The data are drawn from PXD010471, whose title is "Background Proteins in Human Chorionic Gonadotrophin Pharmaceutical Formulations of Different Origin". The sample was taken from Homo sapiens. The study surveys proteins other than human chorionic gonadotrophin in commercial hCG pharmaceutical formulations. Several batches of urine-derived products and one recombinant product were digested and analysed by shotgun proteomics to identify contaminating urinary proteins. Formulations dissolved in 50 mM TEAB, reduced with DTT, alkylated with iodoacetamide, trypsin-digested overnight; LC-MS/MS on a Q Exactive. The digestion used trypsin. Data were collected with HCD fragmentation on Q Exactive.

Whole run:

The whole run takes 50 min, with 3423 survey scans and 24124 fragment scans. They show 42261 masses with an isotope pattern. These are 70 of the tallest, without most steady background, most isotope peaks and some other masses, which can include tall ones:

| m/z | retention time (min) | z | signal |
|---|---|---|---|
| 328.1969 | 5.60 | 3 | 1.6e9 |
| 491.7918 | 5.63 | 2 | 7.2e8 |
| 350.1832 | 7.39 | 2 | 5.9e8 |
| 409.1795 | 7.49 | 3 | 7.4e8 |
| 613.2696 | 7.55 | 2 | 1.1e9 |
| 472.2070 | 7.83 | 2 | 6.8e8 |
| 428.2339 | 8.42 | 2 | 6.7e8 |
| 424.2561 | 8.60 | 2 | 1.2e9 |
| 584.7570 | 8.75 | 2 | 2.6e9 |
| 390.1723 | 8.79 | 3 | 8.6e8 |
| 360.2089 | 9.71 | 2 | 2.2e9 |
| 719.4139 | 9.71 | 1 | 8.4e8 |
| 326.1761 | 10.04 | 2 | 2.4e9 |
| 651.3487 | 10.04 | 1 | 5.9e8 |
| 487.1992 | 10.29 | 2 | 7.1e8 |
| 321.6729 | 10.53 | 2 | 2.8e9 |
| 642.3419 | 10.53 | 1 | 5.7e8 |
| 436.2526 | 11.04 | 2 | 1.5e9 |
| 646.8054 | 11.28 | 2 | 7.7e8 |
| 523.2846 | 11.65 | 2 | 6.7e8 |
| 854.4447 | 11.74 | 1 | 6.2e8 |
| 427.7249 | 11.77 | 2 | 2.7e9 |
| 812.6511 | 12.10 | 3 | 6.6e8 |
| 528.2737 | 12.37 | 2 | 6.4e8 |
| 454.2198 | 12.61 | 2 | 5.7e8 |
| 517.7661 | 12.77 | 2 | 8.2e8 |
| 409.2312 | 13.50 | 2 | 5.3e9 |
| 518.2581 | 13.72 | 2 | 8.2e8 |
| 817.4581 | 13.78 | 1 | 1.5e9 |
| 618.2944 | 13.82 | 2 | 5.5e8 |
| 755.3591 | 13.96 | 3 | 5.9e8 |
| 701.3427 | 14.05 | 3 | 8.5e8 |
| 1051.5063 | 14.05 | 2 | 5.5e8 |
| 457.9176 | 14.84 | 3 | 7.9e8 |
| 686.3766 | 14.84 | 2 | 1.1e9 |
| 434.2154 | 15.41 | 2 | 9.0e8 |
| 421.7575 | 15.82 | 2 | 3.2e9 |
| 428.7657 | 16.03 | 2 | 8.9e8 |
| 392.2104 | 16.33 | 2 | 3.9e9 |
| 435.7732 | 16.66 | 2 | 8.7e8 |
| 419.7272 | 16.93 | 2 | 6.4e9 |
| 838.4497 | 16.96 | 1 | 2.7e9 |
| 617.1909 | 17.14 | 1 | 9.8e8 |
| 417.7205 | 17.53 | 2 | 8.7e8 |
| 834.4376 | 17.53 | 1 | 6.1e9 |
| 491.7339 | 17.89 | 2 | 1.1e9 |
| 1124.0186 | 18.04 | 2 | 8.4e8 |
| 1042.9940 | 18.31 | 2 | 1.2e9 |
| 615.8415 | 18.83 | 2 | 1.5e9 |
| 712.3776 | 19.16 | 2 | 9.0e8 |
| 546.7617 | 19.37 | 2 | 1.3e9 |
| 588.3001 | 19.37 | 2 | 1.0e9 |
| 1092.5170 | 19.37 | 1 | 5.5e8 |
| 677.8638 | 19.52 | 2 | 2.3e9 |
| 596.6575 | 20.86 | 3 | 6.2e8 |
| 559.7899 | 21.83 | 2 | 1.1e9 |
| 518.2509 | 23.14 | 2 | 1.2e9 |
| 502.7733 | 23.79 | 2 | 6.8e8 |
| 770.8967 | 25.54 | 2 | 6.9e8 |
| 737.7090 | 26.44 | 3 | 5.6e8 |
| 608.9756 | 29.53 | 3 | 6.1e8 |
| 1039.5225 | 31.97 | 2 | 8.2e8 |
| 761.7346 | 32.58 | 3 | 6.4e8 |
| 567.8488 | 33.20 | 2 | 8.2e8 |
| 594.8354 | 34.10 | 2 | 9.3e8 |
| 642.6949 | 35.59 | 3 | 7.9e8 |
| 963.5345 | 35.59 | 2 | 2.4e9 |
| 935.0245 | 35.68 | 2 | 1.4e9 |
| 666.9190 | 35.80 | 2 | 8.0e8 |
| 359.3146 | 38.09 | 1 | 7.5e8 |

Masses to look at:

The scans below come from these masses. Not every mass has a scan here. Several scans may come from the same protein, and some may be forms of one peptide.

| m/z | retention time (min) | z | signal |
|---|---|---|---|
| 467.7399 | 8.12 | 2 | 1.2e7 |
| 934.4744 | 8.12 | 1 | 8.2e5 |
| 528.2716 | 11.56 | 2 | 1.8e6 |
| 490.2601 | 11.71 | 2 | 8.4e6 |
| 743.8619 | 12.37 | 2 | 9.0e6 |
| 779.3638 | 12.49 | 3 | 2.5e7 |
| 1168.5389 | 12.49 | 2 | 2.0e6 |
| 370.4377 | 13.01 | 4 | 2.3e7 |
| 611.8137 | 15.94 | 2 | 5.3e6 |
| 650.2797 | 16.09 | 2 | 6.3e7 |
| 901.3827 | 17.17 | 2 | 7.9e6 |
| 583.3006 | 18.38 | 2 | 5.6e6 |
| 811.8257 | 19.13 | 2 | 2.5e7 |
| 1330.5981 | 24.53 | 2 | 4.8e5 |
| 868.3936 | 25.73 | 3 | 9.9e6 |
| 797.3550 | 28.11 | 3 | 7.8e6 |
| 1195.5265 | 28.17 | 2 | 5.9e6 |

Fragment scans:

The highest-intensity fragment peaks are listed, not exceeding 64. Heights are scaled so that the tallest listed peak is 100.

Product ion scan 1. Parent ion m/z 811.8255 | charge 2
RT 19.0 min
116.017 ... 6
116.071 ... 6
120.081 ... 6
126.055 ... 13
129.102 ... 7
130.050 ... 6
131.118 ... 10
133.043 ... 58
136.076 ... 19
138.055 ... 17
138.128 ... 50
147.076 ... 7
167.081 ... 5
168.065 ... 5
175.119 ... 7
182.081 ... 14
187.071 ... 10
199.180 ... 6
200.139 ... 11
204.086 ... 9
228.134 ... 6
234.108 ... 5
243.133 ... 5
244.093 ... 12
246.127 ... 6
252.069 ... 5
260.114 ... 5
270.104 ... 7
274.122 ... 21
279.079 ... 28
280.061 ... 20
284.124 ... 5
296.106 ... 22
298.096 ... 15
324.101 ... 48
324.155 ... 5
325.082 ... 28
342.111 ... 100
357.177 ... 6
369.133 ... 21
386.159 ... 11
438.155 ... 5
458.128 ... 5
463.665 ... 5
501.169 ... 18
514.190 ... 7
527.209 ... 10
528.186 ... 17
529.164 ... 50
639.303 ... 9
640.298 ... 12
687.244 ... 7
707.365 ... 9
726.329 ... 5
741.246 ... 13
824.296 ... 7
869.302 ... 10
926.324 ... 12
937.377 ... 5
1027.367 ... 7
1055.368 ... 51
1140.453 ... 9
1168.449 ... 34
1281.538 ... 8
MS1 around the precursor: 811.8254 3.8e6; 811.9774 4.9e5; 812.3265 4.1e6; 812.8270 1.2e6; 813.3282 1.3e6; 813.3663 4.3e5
Suggested sequence: AC(cam)HC(cam)PDAGGELIC(cam)Y - 0.99
Source protein: Fibulin-2 (FBLN2, P98095)
Peak assignments:
182.081 → y1
342.111 → y2
369.133 → b3
529.164 → b4
741.246 → b6
869.302 → b8
926.324 → b9
463.665 → b9^2+
1055.368 → b10
528.186 → b10^2+
1168.449 → b11
1281.538 → b12
324.101 → y2-H2O
501.169 → a4
1027.367 → a10
1140.453 → a11
244.093 → int. DAG
284.124 → int. PDA
357.177 → int. GGEL
458.128 → int. C(cam)HC(cam)
527.209 → int. PDAGGE
133.043 → immonium C(cam)
136.076 → immonium Y

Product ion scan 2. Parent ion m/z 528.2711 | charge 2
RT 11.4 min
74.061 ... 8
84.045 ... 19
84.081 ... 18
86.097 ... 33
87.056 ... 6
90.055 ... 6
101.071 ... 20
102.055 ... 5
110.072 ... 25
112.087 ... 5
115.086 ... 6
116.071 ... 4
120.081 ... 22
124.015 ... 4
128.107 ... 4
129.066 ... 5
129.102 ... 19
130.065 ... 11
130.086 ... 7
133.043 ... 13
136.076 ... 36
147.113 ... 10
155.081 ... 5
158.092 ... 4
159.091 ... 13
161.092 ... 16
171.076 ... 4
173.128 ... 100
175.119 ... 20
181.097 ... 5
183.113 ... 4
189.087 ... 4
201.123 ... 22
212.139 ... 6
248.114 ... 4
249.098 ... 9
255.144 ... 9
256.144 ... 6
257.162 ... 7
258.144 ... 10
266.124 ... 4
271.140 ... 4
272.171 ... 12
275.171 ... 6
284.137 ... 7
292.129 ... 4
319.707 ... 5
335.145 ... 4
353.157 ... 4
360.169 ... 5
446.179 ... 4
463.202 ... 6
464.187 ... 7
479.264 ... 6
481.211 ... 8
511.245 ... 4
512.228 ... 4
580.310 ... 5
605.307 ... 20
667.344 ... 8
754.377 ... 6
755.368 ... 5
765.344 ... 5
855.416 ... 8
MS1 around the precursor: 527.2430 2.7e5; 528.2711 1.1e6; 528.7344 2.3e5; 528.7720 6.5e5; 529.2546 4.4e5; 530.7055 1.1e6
Suggested sequence: SLTSSTGFQK - 0.99
Source protein: Lithostathine-1-alpha (REG1A, P05451)
Peak assignments:
147.113 → y1
275.171 → y2
479.264 → y4
580.310 → y5
667.344 → y6
754.377 → y7
855.416 → y8
201.123 → b2
129.102 → y1-H2O
130.086 → y1-NH3
257.162 → y2-H2O
258.144 → y2-NH3
183.113 → b2-H2O
173.128 → a2
74.061 → immonium T
84.045 → immonium Q-NH3
84.081 → immonium K-NH3
86.097 → immonium L/I
101.071 → immonium Q
120.081 → immonium F

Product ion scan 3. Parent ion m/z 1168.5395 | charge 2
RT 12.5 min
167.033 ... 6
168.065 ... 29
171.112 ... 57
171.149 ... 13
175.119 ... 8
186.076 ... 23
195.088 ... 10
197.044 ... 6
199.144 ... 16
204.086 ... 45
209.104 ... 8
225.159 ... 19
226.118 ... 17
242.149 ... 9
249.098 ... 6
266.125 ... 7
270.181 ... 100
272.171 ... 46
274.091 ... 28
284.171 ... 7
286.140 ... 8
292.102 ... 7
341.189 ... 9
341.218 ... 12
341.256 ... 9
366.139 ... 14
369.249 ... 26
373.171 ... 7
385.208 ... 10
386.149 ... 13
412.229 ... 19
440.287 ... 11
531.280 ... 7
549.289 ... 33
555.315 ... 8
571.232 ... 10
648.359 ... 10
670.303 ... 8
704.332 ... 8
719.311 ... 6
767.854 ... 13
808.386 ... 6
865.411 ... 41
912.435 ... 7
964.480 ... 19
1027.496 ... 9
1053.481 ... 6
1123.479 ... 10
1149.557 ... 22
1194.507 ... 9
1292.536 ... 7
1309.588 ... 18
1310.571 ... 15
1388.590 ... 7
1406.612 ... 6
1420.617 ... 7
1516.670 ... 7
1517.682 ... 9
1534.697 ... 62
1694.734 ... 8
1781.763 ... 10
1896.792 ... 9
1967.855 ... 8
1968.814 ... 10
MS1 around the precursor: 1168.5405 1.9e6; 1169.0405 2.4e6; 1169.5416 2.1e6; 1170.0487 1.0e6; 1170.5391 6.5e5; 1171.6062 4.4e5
Suggested sequence: AVVVADSC(cam)PQC(cam)GQVGC(cam)VHAGHK - 0.99
Source protein: Fibulin-2 (FBLN2, P98095)
Peak assignments:
284.171 → y2
341.189 → y3
412.229 → y4
549.289 → y5
648.359 → y6
808.386 → y7
865.411 → y8
964.480 → y9
1149.557 → y11
1309.588 → y12
1534.697 → y14
767.854 → y14^2+
1694.734 → y15
1781.763 → y16
1896.792 → y17
171.112 → b2
270.181 → b3
369.249 → b4
440.287 → b5
555.315 → b6
1027.496 → b10
1420.617 → y13-NH3
1517.682 → y14-NH3
341.256 → a4
171.149 → int. VV-CO
195.088 → int. GH
199.144 → int. VV
209.104 → int. HA
226.118 → int. PQ
266.125 → int. HAG
286.140 → int. VAD
373.171 → int. VADS
385.208 → int. VVAD
386.149 → int. C(cam)PQ
571.232 → int. PQC(cam)GQ

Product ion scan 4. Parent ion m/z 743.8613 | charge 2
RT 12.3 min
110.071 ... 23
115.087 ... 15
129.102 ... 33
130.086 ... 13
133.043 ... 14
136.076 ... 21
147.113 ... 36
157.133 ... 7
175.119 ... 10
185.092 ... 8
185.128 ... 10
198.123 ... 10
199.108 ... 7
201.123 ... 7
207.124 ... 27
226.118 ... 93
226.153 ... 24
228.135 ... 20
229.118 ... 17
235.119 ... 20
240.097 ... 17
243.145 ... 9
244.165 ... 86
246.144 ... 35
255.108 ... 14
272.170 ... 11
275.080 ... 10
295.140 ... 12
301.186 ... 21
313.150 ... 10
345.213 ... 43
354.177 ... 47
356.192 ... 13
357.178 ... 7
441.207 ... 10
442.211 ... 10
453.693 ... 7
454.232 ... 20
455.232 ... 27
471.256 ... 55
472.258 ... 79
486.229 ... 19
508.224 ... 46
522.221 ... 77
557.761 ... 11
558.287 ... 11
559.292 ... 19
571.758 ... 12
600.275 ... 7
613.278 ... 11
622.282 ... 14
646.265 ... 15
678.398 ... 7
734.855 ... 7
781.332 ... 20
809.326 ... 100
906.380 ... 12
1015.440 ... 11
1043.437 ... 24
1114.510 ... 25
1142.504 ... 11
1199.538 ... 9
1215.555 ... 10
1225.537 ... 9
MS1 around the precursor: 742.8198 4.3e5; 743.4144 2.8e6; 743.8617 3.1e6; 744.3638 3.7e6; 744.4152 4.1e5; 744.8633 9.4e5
Suggested sequence: DRVDCGYPHVTPK - 0.99
Source protein: Trefoil factor 3 (TFF3, Q07654)
Peak assignments:
147.113 → y1
244.165 → y2
345.213 → y3
678.398 → y6
486.229 → b4
646.265 → b6
809.326 → b7
906.380 → b8
453.693 → b8^2+
1043.437 → b9
522.221 → b9^2+
1142.504 → b10
571.758 → b10^2+
622.282 → b11^2+
129.102 → y1-H2O
130.086 → y1-NH3
226.153 → y2-H2O
255.108 → b2-NH3
354.177 → b3-NH3
1225.537 → b11-H2O
613.278 → b11-H2O^2+
781.332 → a7
1015.440 → a9
1114.510 → a10
734.855 → prec-H2O^2+
199.108 → int. TP
201.123 → int. VT
207.124 → int. PH-CO
235.119 → int. PH
110.071 → immonium H
136.076 → immonium Y

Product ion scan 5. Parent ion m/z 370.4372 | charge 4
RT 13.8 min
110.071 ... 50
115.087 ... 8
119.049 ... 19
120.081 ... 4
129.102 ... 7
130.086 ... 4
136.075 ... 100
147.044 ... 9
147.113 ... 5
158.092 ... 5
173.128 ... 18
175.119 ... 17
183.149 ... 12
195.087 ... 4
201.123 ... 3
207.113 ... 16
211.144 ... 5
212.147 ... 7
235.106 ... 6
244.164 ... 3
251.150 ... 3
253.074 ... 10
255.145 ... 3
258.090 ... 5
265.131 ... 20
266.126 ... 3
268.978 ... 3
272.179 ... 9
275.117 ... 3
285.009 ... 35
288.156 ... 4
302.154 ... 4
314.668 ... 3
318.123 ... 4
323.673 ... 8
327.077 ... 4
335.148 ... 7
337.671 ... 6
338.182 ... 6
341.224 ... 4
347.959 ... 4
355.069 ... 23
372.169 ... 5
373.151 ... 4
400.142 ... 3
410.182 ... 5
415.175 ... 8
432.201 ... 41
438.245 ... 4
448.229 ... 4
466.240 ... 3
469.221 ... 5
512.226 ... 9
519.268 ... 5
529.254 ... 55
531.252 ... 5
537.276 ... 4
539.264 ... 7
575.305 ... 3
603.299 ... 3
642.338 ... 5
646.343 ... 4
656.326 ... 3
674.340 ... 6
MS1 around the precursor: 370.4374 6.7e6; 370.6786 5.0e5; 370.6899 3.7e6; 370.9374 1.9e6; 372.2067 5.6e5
Suggested sequence: YAAGHTVHLPPC(cam)R - 0.99
Source protein: Fibulin-2 (FBLN2, P98095)
Peak assignments:
175.119 → y1
335.148 → y2
432.201 → y3
529.254 → y4
265.131 → y4^2+
642.338 → y5
235.106 → b2
158.092 → y1-NH3
318.123 → y2-NH3
415.175 → y3-NH3
512.226 → y4-NH3
207.113 → a2
173.128 → int. TV-CO
183.149 → int. LP-CO
195.087 → int. GH
201.123 → int. TV
211.144 → int. LP
251.150 → int. HL
258.090 → int. PC(cam)
266.126 → int. AGH
338.182 → int. HTV
110.071 → immonium H
136.075 → immonium Y

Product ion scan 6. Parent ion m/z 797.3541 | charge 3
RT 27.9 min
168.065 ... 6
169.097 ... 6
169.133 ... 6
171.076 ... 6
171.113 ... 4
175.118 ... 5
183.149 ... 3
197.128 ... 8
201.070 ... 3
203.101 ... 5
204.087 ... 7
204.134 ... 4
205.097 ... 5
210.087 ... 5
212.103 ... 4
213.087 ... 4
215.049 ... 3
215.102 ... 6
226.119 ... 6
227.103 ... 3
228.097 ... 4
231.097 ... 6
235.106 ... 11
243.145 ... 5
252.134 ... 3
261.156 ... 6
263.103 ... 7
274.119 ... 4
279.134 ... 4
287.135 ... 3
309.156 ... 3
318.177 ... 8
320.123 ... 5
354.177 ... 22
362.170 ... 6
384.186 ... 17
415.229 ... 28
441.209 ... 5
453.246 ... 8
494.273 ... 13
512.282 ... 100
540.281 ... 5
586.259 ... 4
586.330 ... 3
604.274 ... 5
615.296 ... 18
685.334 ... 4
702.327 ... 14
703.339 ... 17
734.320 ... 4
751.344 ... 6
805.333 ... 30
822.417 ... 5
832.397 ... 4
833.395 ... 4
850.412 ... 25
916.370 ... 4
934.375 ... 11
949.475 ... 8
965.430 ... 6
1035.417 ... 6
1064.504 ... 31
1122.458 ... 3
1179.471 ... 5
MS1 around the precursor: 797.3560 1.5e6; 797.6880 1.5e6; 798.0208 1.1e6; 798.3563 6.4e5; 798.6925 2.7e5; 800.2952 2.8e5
Suggested sequence: VPAGQSYFVDFGSTECSCPPGGGK - 0.99
Source protein: Fibulin-2 (FBLN2, P98095)
Peak assignments:
204.134 → y2
261.156 → y3
318.177 → y4
415.229 → y5
512.282 → y6
615.296 → y7
702.327 → y8
805.333 → y9
934.375 → y10
1035.417 → y11
1122.458 → y12
1179.471 → y13
197.128 → b2
453.246 → b5
540.281 → b6
703.339 → b7
850.412 → b8
949.475 → b9
1064.504 → b10
243.145 → y3-H2O
916.370 → y10-H2O
685.334 → b7-H2O
832.397 → b8-H2O
169.133 → a2
822.417 → a8
169.097 → int. PA
201.070 → int. CP
203.101 → int. TE-CO
205.097 → int. FG
212.103 → int. PGG
213.087 → int. TE-H2O
215.102 → int. VD
226.119 → int. PAG
231.097 → int. TE
235.106 → int. DF-CO
252.134 → int. PPG
263.103 → int. DF
309.156 → int. PPGG
320.123 → int. DFG
354.177 → int. PAGQ
362.170 → int. FVD
441.209 → int. PAGQS
604.274 → int. PAGQSY

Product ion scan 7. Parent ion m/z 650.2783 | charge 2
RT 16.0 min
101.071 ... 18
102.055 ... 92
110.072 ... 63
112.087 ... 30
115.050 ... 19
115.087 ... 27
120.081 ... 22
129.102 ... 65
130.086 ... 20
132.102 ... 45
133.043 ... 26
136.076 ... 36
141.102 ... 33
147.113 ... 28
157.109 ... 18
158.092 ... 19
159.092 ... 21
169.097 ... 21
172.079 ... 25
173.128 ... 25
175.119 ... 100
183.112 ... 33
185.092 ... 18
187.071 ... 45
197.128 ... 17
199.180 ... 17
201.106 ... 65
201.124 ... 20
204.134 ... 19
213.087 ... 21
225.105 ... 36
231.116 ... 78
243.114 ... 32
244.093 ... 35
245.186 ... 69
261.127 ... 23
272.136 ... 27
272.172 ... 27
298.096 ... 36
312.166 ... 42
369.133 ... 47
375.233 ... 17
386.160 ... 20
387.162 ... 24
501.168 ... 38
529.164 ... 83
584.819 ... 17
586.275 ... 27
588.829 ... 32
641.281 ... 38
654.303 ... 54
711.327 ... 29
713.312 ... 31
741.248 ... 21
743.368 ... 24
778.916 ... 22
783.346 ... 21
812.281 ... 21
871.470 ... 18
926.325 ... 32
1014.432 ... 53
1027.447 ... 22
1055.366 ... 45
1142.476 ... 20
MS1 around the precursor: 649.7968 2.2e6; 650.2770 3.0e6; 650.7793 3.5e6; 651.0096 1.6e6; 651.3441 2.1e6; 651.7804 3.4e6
Relative to scan 1, this peptide measures about 323.09 Da lighter. Shared peaks include scan 1's b3, b4, b6, b9 and b10.
Suggested sequence: AC(cam)HC(cam)PDAGGELI - 0.99
Source protein: Fibulin-2 (FBLN2, P98095)
Peak assignments:
132.102 → y1
245.186 → y2
369.133 → b3
529.164 → b4
741.248 → b6
812.281 → b7
926.325 → b9
1055.366 → b10
501.168 → a4
244.093 → int. DAG
102.055 → immonium E
110.072 → immonium H
133.043 → immonium C(cam)

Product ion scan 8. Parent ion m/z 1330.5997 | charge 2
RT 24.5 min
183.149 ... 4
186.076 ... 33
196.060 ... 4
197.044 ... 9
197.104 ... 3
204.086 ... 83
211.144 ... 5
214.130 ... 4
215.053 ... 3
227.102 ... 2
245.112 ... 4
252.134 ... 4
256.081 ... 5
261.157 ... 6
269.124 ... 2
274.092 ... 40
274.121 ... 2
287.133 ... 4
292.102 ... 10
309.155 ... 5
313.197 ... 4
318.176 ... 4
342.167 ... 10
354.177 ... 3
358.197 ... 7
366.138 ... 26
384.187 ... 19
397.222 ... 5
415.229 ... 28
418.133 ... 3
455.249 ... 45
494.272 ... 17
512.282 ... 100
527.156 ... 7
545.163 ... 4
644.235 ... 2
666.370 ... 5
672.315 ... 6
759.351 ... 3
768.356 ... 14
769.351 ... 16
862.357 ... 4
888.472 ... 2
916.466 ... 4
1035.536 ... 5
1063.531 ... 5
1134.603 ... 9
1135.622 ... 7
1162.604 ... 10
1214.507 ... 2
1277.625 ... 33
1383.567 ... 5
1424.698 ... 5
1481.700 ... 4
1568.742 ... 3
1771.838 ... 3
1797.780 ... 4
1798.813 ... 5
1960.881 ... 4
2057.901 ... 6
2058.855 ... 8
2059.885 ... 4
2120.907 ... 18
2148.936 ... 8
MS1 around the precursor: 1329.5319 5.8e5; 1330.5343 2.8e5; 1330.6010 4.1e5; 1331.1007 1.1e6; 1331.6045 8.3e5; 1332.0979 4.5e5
Relative to scan 6, the neutral mass is about 270.14 Da heavier. Recurring here: scan 6's y3, y4, y5 and y6.
Suggested sequence: RVPAGQSYFVDFGSTEC(cam)SC(cam)PPGGGK - 0.80 or RVPAGQSYFVDGFSTEC(cam)SC(cam)PPGGGK - 0.10
Source protein: Fibulin-2 (FBLN2, P98095), if the peptide is right
Peak assignments (best match):
261.157 → y3
318.176 → y4
415.229 → y5
512.282 → y6
672.315 → y7
759.351 → y8
1424.698 → b13
2148.936 → b19
252.134 → int. PPG
269.124 → int. PGGG
309.155 → int. PPGG
354.177 → int. PAGQ

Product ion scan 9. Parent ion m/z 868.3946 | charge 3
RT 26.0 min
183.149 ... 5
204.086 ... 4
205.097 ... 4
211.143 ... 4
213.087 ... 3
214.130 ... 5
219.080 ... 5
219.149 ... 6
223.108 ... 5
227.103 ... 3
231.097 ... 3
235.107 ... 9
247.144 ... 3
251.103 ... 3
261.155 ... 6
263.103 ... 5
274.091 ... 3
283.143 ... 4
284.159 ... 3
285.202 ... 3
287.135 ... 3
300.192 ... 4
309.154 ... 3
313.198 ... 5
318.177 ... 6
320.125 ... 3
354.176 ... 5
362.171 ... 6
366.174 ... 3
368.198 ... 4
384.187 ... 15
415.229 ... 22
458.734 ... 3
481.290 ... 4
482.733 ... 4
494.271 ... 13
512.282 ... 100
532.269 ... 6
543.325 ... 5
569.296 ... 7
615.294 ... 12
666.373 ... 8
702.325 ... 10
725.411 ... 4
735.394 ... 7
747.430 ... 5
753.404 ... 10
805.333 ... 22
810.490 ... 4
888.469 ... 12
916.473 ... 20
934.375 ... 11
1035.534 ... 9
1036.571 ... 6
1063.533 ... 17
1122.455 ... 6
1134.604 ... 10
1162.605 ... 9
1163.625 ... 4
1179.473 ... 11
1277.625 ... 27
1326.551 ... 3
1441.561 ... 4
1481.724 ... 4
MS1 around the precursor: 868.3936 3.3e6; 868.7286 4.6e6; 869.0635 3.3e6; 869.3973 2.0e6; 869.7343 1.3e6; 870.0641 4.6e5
Relative to scan 6, the neutral mass is about 213.12 Da heavier. Recurring here: scan 6's y5, y6, y7, y8, y9, y10, y12 and y13. Moved by the same mass: scan 6's b5 to 666.373 (b7 here), b6 to 753.404 (b8 here), b7 to 916.473 (b9 here), b8 to 1063.533 (b10 here), b9 to 1162.605 (b11 here).
Suggested sequence: GRVPAGQSYFVDFGSTECSCPPGGGK - 0.99
Source protein: Fibulin-2 (FBLN2, P98095)
Peak assignments:
261.155 → y3
318.177 → y4
415.229 → y5
512.282 → y6
615.294 → y7
702.325 → y8
805.333 → y9
934.375 → y10
1122.455 → y12
1179.473 → y13
1326.551 → y14
1441.561 → y15
214.130 → b2
313.198 → b3
481.290 → b5
666.373 → b7
753.404 → b8
916.473 → b9
458.734 → b9^2+
1063.533 → b10
532.269 → b10^2+
1162.605 → b11
1277.625 → b12
1481.724 → b14
735.394 → b8-H2O
368.198 → b8-H2O^2+
285.202 → a3
888.469 → a9
1035.534 → a10
1134.604 → a11
205.097 → int. FG
213.087 → int. TE-H2O
219.149 → int. FV-CO
223.108 → int. SY-CO
231.097 → int. TE
235.107 → int. DF-CO
247.144 → int. FV
251.103 → int. SY
263.103 → int. DF
309.154 → int. PPGG
320.125 → int. DFG
354.176 → int. PAGQ
362.171 → int. FVD
366.174 → int. PPGGG

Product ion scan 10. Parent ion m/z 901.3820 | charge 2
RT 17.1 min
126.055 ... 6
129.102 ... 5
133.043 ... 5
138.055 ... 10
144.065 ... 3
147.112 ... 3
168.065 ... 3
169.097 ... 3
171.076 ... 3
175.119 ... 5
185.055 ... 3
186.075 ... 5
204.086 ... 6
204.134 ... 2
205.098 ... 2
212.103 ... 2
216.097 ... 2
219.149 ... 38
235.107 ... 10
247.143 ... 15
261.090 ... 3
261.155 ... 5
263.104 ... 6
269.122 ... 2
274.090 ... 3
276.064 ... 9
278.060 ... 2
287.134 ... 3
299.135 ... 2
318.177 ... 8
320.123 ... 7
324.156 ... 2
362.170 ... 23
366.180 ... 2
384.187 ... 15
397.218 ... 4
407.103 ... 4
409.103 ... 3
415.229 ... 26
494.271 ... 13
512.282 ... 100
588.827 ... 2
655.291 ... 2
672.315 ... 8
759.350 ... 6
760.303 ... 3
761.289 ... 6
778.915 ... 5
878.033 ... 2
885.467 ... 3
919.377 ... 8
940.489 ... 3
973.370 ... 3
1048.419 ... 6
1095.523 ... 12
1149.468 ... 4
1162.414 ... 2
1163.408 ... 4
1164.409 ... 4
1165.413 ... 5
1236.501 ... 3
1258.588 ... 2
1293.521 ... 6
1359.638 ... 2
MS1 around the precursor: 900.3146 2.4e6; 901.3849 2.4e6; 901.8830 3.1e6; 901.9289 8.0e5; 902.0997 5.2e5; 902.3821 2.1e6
Compared with scan 6, this peptide measures about 588.29 Da lighter. The peaks in common include that scan's y2, y3, y4, y5 and y6.
Suggested sequence: FVDFGSTEC(cam)SC(cam)PPGGGK - 0.99
Source protein: Fibulin-2 (FBLN2, P98095)
Peak assignments:
147.112 → y1
204.134 → y2
261.155 → y3
318.177 → y4
415.229 → y5
512.282 → y6
672.315 → y7
759.350 → y8
919.377 → y9
1048.419 → y10
1149.468 → y11
1236.501 → y12
1293.521 → y13
247.143 → b2
362.170 → b3
129.102 → y1-H2O
655.291 → y7-NH3
219.149 → a2
205.098 → int. FG
212.103 → int. PGG
235.107 → int. DF-CO
263.104 → int. DF
269.122 → int. PGGG
320.123 → int. DFG
366.180 → int. PPGGG
133.043 → immonium C(cam)

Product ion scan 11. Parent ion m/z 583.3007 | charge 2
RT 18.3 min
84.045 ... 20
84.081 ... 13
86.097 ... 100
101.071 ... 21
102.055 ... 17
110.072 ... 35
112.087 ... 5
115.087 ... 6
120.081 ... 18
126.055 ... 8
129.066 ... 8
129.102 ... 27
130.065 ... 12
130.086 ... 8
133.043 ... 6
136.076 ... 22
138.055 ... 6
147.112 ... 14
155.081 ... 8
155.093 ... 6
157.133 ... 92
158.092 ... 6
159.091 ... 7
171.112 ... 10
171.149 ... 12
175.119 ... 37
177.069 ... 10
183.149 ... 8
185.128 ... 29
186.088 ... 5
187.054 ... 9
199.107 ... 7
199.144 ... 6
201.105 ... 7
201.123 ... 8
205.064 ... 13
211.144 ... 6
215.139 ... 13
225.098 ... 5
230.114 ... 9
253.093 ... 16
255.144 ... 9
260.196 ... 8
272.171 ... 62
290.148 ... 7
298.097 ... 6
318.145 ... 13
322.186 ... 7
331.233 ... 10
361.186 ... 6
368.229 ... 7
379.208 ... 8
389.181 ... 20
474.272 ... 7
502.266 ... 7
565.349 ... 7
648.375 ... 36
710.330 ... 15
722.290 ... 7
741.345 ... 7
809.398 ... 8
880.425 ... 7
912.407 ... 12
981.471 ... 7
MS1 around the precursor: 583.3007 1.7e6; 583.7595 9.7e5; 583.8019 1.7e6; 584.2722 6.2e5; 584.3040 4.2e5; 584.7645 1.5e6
Suggested sequence: ALTCEPGYALK - 0.99
Source protein: Fibulin-2 (FBLN2, P98095)
Peak assignments:
147.112 → y1
260.196 → y2
331.233 → y3
648.375 → y6
880.425 → y8
981.471 → y9
185.128 → b2
389.181 → b4
129.102 → y1-H2O
130.086 → y1-NH3
157.133 → a2
318.145 → int. LTC
502.266 → int. PGYAL
84.045 → immonium E-H2O
84.081 → immonium K-NH3
86.097 → immonium L/I
102.055 → immonium E
136.076 → immonium Y

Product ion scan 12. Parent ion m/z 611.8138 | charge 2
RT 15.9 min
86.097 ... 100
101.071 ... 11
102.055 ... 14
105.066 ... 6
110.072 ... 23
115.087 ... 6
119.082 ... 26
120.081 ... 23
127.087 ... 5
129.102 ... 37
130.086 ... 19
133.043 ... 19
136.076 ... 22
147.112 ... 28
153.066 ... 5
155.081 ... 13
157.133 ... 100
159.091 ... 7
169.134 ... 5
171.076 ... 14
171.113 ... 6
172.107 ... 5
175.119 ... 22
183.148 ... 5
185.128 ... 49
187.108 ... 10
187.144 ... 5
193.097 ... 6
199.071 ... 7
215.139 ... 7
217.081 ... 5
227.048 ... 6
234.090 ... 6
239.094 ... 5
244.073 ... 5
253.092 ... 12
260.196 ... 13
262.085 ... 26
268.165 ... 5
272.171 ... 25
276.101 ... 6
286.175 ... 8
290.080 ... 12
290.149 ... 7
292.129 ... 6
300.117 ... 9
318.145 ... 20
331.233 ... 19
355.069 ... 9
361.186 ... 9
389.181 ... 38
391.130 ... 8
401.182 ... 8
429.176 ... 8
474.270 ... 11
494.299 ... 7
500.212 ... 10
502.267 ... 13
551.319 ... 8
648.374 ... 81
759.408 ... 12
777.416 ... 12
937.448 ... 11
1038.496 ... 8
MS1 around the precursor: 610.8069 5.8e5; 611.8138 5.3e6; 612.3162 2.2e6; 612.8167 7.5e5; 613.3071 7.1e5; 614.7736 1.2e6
Relative to scan 11, this peptide measures about 57.03 Da heavier. The peaks in common include that scan's b2, y1, y2, y3 and y6. Shifted by that mass: scan 11's y8 to 937.448, y9 to 1038.496.
Suggested sequence: ALTC(cam)EPGYALK - 0.99
Source protein: Fibulin-2 (FBLN2, P98095)
Peak assignments:
147.112 → y1
260.196 → y2
331.233 → y3
494.299 → y4
551.319 → y5
648.374 → y6
777.416 → y7
937.448 → y8
1038.496 → y9
185.128 → b2
286.175 → b3
129.102 → y1-H2O
130.086 → y1-NH3
759.408 → y7-H2O
268.165 → b3-H2O
157.133 → a2
127.087 → int. PG-CO
155.081 → int. PG
187.144 → int. LT-CO
215.139 → int. LT
234.090 → int. TC(cam)-CO
244.073 → int. TC(cam)-H2O
262.085 → int. TC(cam)
290.080 → int. C(cam)E
292.129 → int. GYA
318.145 → int. PGY
389.181 → int. PGYA
391.130 → int. TC(cam)E
502.267 → int. PGYAL
86.097 → immonium L/I
102.055 → immonium E
133.043 → immonium C(cam)
136.076 → immonium Y

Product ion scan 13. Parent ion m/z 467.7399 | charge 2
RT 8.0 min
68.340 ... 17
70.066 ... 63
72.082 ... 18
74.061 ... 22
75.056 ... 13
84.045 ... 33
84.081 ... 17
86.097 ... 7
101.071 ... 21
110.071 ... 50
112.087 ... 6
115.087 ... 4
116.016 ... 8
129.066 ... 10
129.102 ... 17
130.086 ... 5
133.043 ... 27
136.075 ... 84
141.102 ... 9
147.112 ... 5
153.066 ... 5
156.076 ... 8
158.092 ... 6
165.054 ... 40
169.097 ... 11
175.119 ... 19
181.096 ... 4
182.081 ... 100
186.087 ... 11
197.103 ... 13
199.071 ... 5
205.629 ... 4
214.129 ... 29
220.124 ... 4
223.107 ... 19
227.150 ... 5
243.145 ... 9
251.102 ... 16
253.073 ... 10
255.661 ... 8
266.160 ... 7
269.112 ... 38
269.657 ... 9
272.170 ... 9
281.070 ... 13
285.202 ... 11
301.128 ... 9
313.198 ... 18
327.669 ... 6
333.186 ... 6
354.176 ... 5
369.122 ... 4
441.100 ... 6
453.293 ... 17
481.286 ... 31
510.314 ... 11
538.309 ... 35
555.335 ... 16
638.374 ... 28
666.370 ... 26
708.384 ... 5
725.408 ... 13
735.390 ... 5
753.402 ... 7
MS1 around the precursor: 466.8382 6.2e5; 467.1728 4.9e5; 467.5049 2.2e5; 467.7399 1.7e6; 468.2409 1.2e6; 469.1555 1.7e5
Relative to scan 9, the neutral mass is about 1668.70 Da lighter. Recurring here: scan 9's b2, b3, b5, b7 and b8.
Suggested sequence: GRVPAGQSY - 0.99
Source protein: Fibulin-2 (FBLN2, P98095)
Peak assignments:
182.081 → y1
269.112 → y2
214.129 → b2
313.198 → b3
205.629 → b4^2+
481.286 → b5
538.309 → b6
269.657 → b6^2+
666.370 → b7
753.402 → b8
251.102 → y2-H2O
197.103 → b2-NH3
735.390 → b8-H2O
285.202 → a3
453.293 → a5
510.314 → a6
638.374 → a7
725.408 → a8
129.066 → int. AG
141.102 → int. PA-CO
158.092 → int. GQ-CO
169.097 → int. PA
186.087 → int. GQ
354.176 → int. PAGQ
70.066 → immonium P
72.082 → immonium V
84.045 → immonium Q-NH3
101.071 → immonium Q
112.087 → immonium R-NH3
136.075 → immonium Y

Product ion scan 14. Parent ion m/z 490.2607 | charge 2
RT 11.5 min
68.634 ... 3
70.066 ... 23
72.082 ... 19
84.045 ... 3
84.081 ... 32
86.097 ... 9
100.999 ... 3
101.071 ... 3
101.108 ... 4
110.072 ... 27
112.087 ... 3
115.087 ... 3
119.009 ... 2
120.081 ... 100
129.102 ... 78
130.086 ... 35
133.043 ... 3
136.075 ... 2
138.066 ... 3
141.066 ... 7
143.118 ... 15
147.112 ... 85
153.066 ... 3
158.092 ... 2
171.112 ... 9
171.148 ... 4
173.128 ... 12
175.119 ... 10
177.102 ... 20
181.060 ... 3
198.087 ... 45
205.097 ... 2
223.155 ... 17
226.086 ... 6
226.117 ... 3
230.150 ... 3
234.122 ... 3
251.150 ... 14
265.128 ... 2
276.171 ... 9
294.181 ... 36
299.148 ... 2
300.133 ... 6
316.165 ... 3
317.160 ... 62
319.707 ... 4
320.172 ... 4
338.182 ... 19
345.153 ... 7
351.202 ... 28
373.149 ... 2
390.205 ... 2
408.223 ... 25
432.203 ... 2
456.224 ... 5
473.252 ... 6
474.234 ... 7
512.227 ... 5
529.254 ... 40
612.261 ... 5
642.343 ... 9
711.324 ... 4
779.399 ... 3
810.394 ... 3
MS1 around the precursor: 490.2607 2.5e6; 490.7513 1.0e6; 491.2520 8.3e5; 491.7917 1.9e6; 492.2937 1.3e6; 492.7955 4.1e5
Relative to scan 5, the neutral mass is about 499.21 Da lighter. Recurring here: scan 5's y1, y3, y4, y4^2+ and y5.
Suggested sequence: TVHLPPC(cam)R - 0.75 or anything else - 0.25
Source protein: Fibulin-2 (FBLN2, P98095), if the peptide is right
Peak assignments:
175.119 → y1
432.203 → y3
529.254 → y4
265.128 → y4^2+
642.343 → y5
779.399 → y6
390.205 → y6^2+
338.182 → b3
158.092 → y1-NH3
512.227 → y4-NH3
320.172 → b3-H2O
173.128 → a2
70.066 → immonium P
72.082 → immonium V
86.097 → immonium L/I
110.072 → immonium H
112.087 → immonium R-NH3
133.043 → immonium C(cam)

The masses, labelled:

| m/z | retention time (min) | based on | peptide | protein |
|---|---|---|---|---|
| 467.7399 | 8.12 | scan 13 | GRVPAGQSY | FBLN2 |
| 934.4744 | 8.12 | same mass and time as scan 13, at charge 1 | GRVPAGQSY | FBLN2 |
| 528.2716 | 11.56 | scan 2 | SLTSSTGFQK | REG1A |
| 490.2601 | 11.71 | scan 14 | TVHLPPC(cam)R (uncertain) | FBLN2, if the peptide is right |
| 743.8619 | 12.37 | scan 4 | DRVDCGYPHVTPK | TFF3 |
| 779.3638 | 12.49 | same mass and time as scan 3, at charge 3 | AVVVADSC(cam)PQC(cam)GQVGC(cam)VHAGHK | FBLN2 |
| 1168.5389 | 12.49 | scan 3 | AVVVADSC(cam)PQC(cam)GQVGC(cam)VHAGHK | FBLN2 |
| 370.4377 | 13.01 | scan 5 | YAAGHTVHLPPC(cam)R | FBLN2 |
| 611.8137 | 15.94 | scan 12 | ALTC(cam)EPGYALK | FBLN2 |
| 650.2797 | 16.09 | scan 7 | AC(cam)HC(cam)PDAGGELI | FBLN2 |
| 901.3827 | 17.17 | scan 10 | FVDFGSTEC(cam)SC(cam)PPGGGK | FBLN2 |
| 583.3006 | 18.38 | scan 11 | ALTCEPGYALK | FBLN2 |
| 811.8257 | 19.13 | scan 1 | AC(cam)HC(cam)PDAGGELIC(cam)Y | FBLN2 |
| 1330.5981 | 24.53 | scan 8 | RVPAGQSYFVDFGSTEC(cam)SC(cam)PPGGGK (uncertain) | FBLN2, if the peptide is right |
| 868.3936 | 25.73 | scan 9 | GRVPAGQSYFVDFGSTECSCPPGGGK | FBLN2 |
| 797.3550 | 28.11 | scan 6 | VPAGQSYFVDFGSTECSCPPGGGK | FBLN2 |
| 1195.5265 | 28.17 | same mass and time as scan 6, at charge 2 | VPAGQSYFVDFGSTECSCPPGGGK | FBLN2 |

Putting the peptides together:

- Scans 1, 3, 5, 6, 7, 9, 10, 11, 12 and 13: 9 peptides of Fibulin-2 (FBLN2, P98095). These scans cover residues 81-106, 124-172 and 748-758 of its 1184 residues. Scans 8 and 14 may belong here too.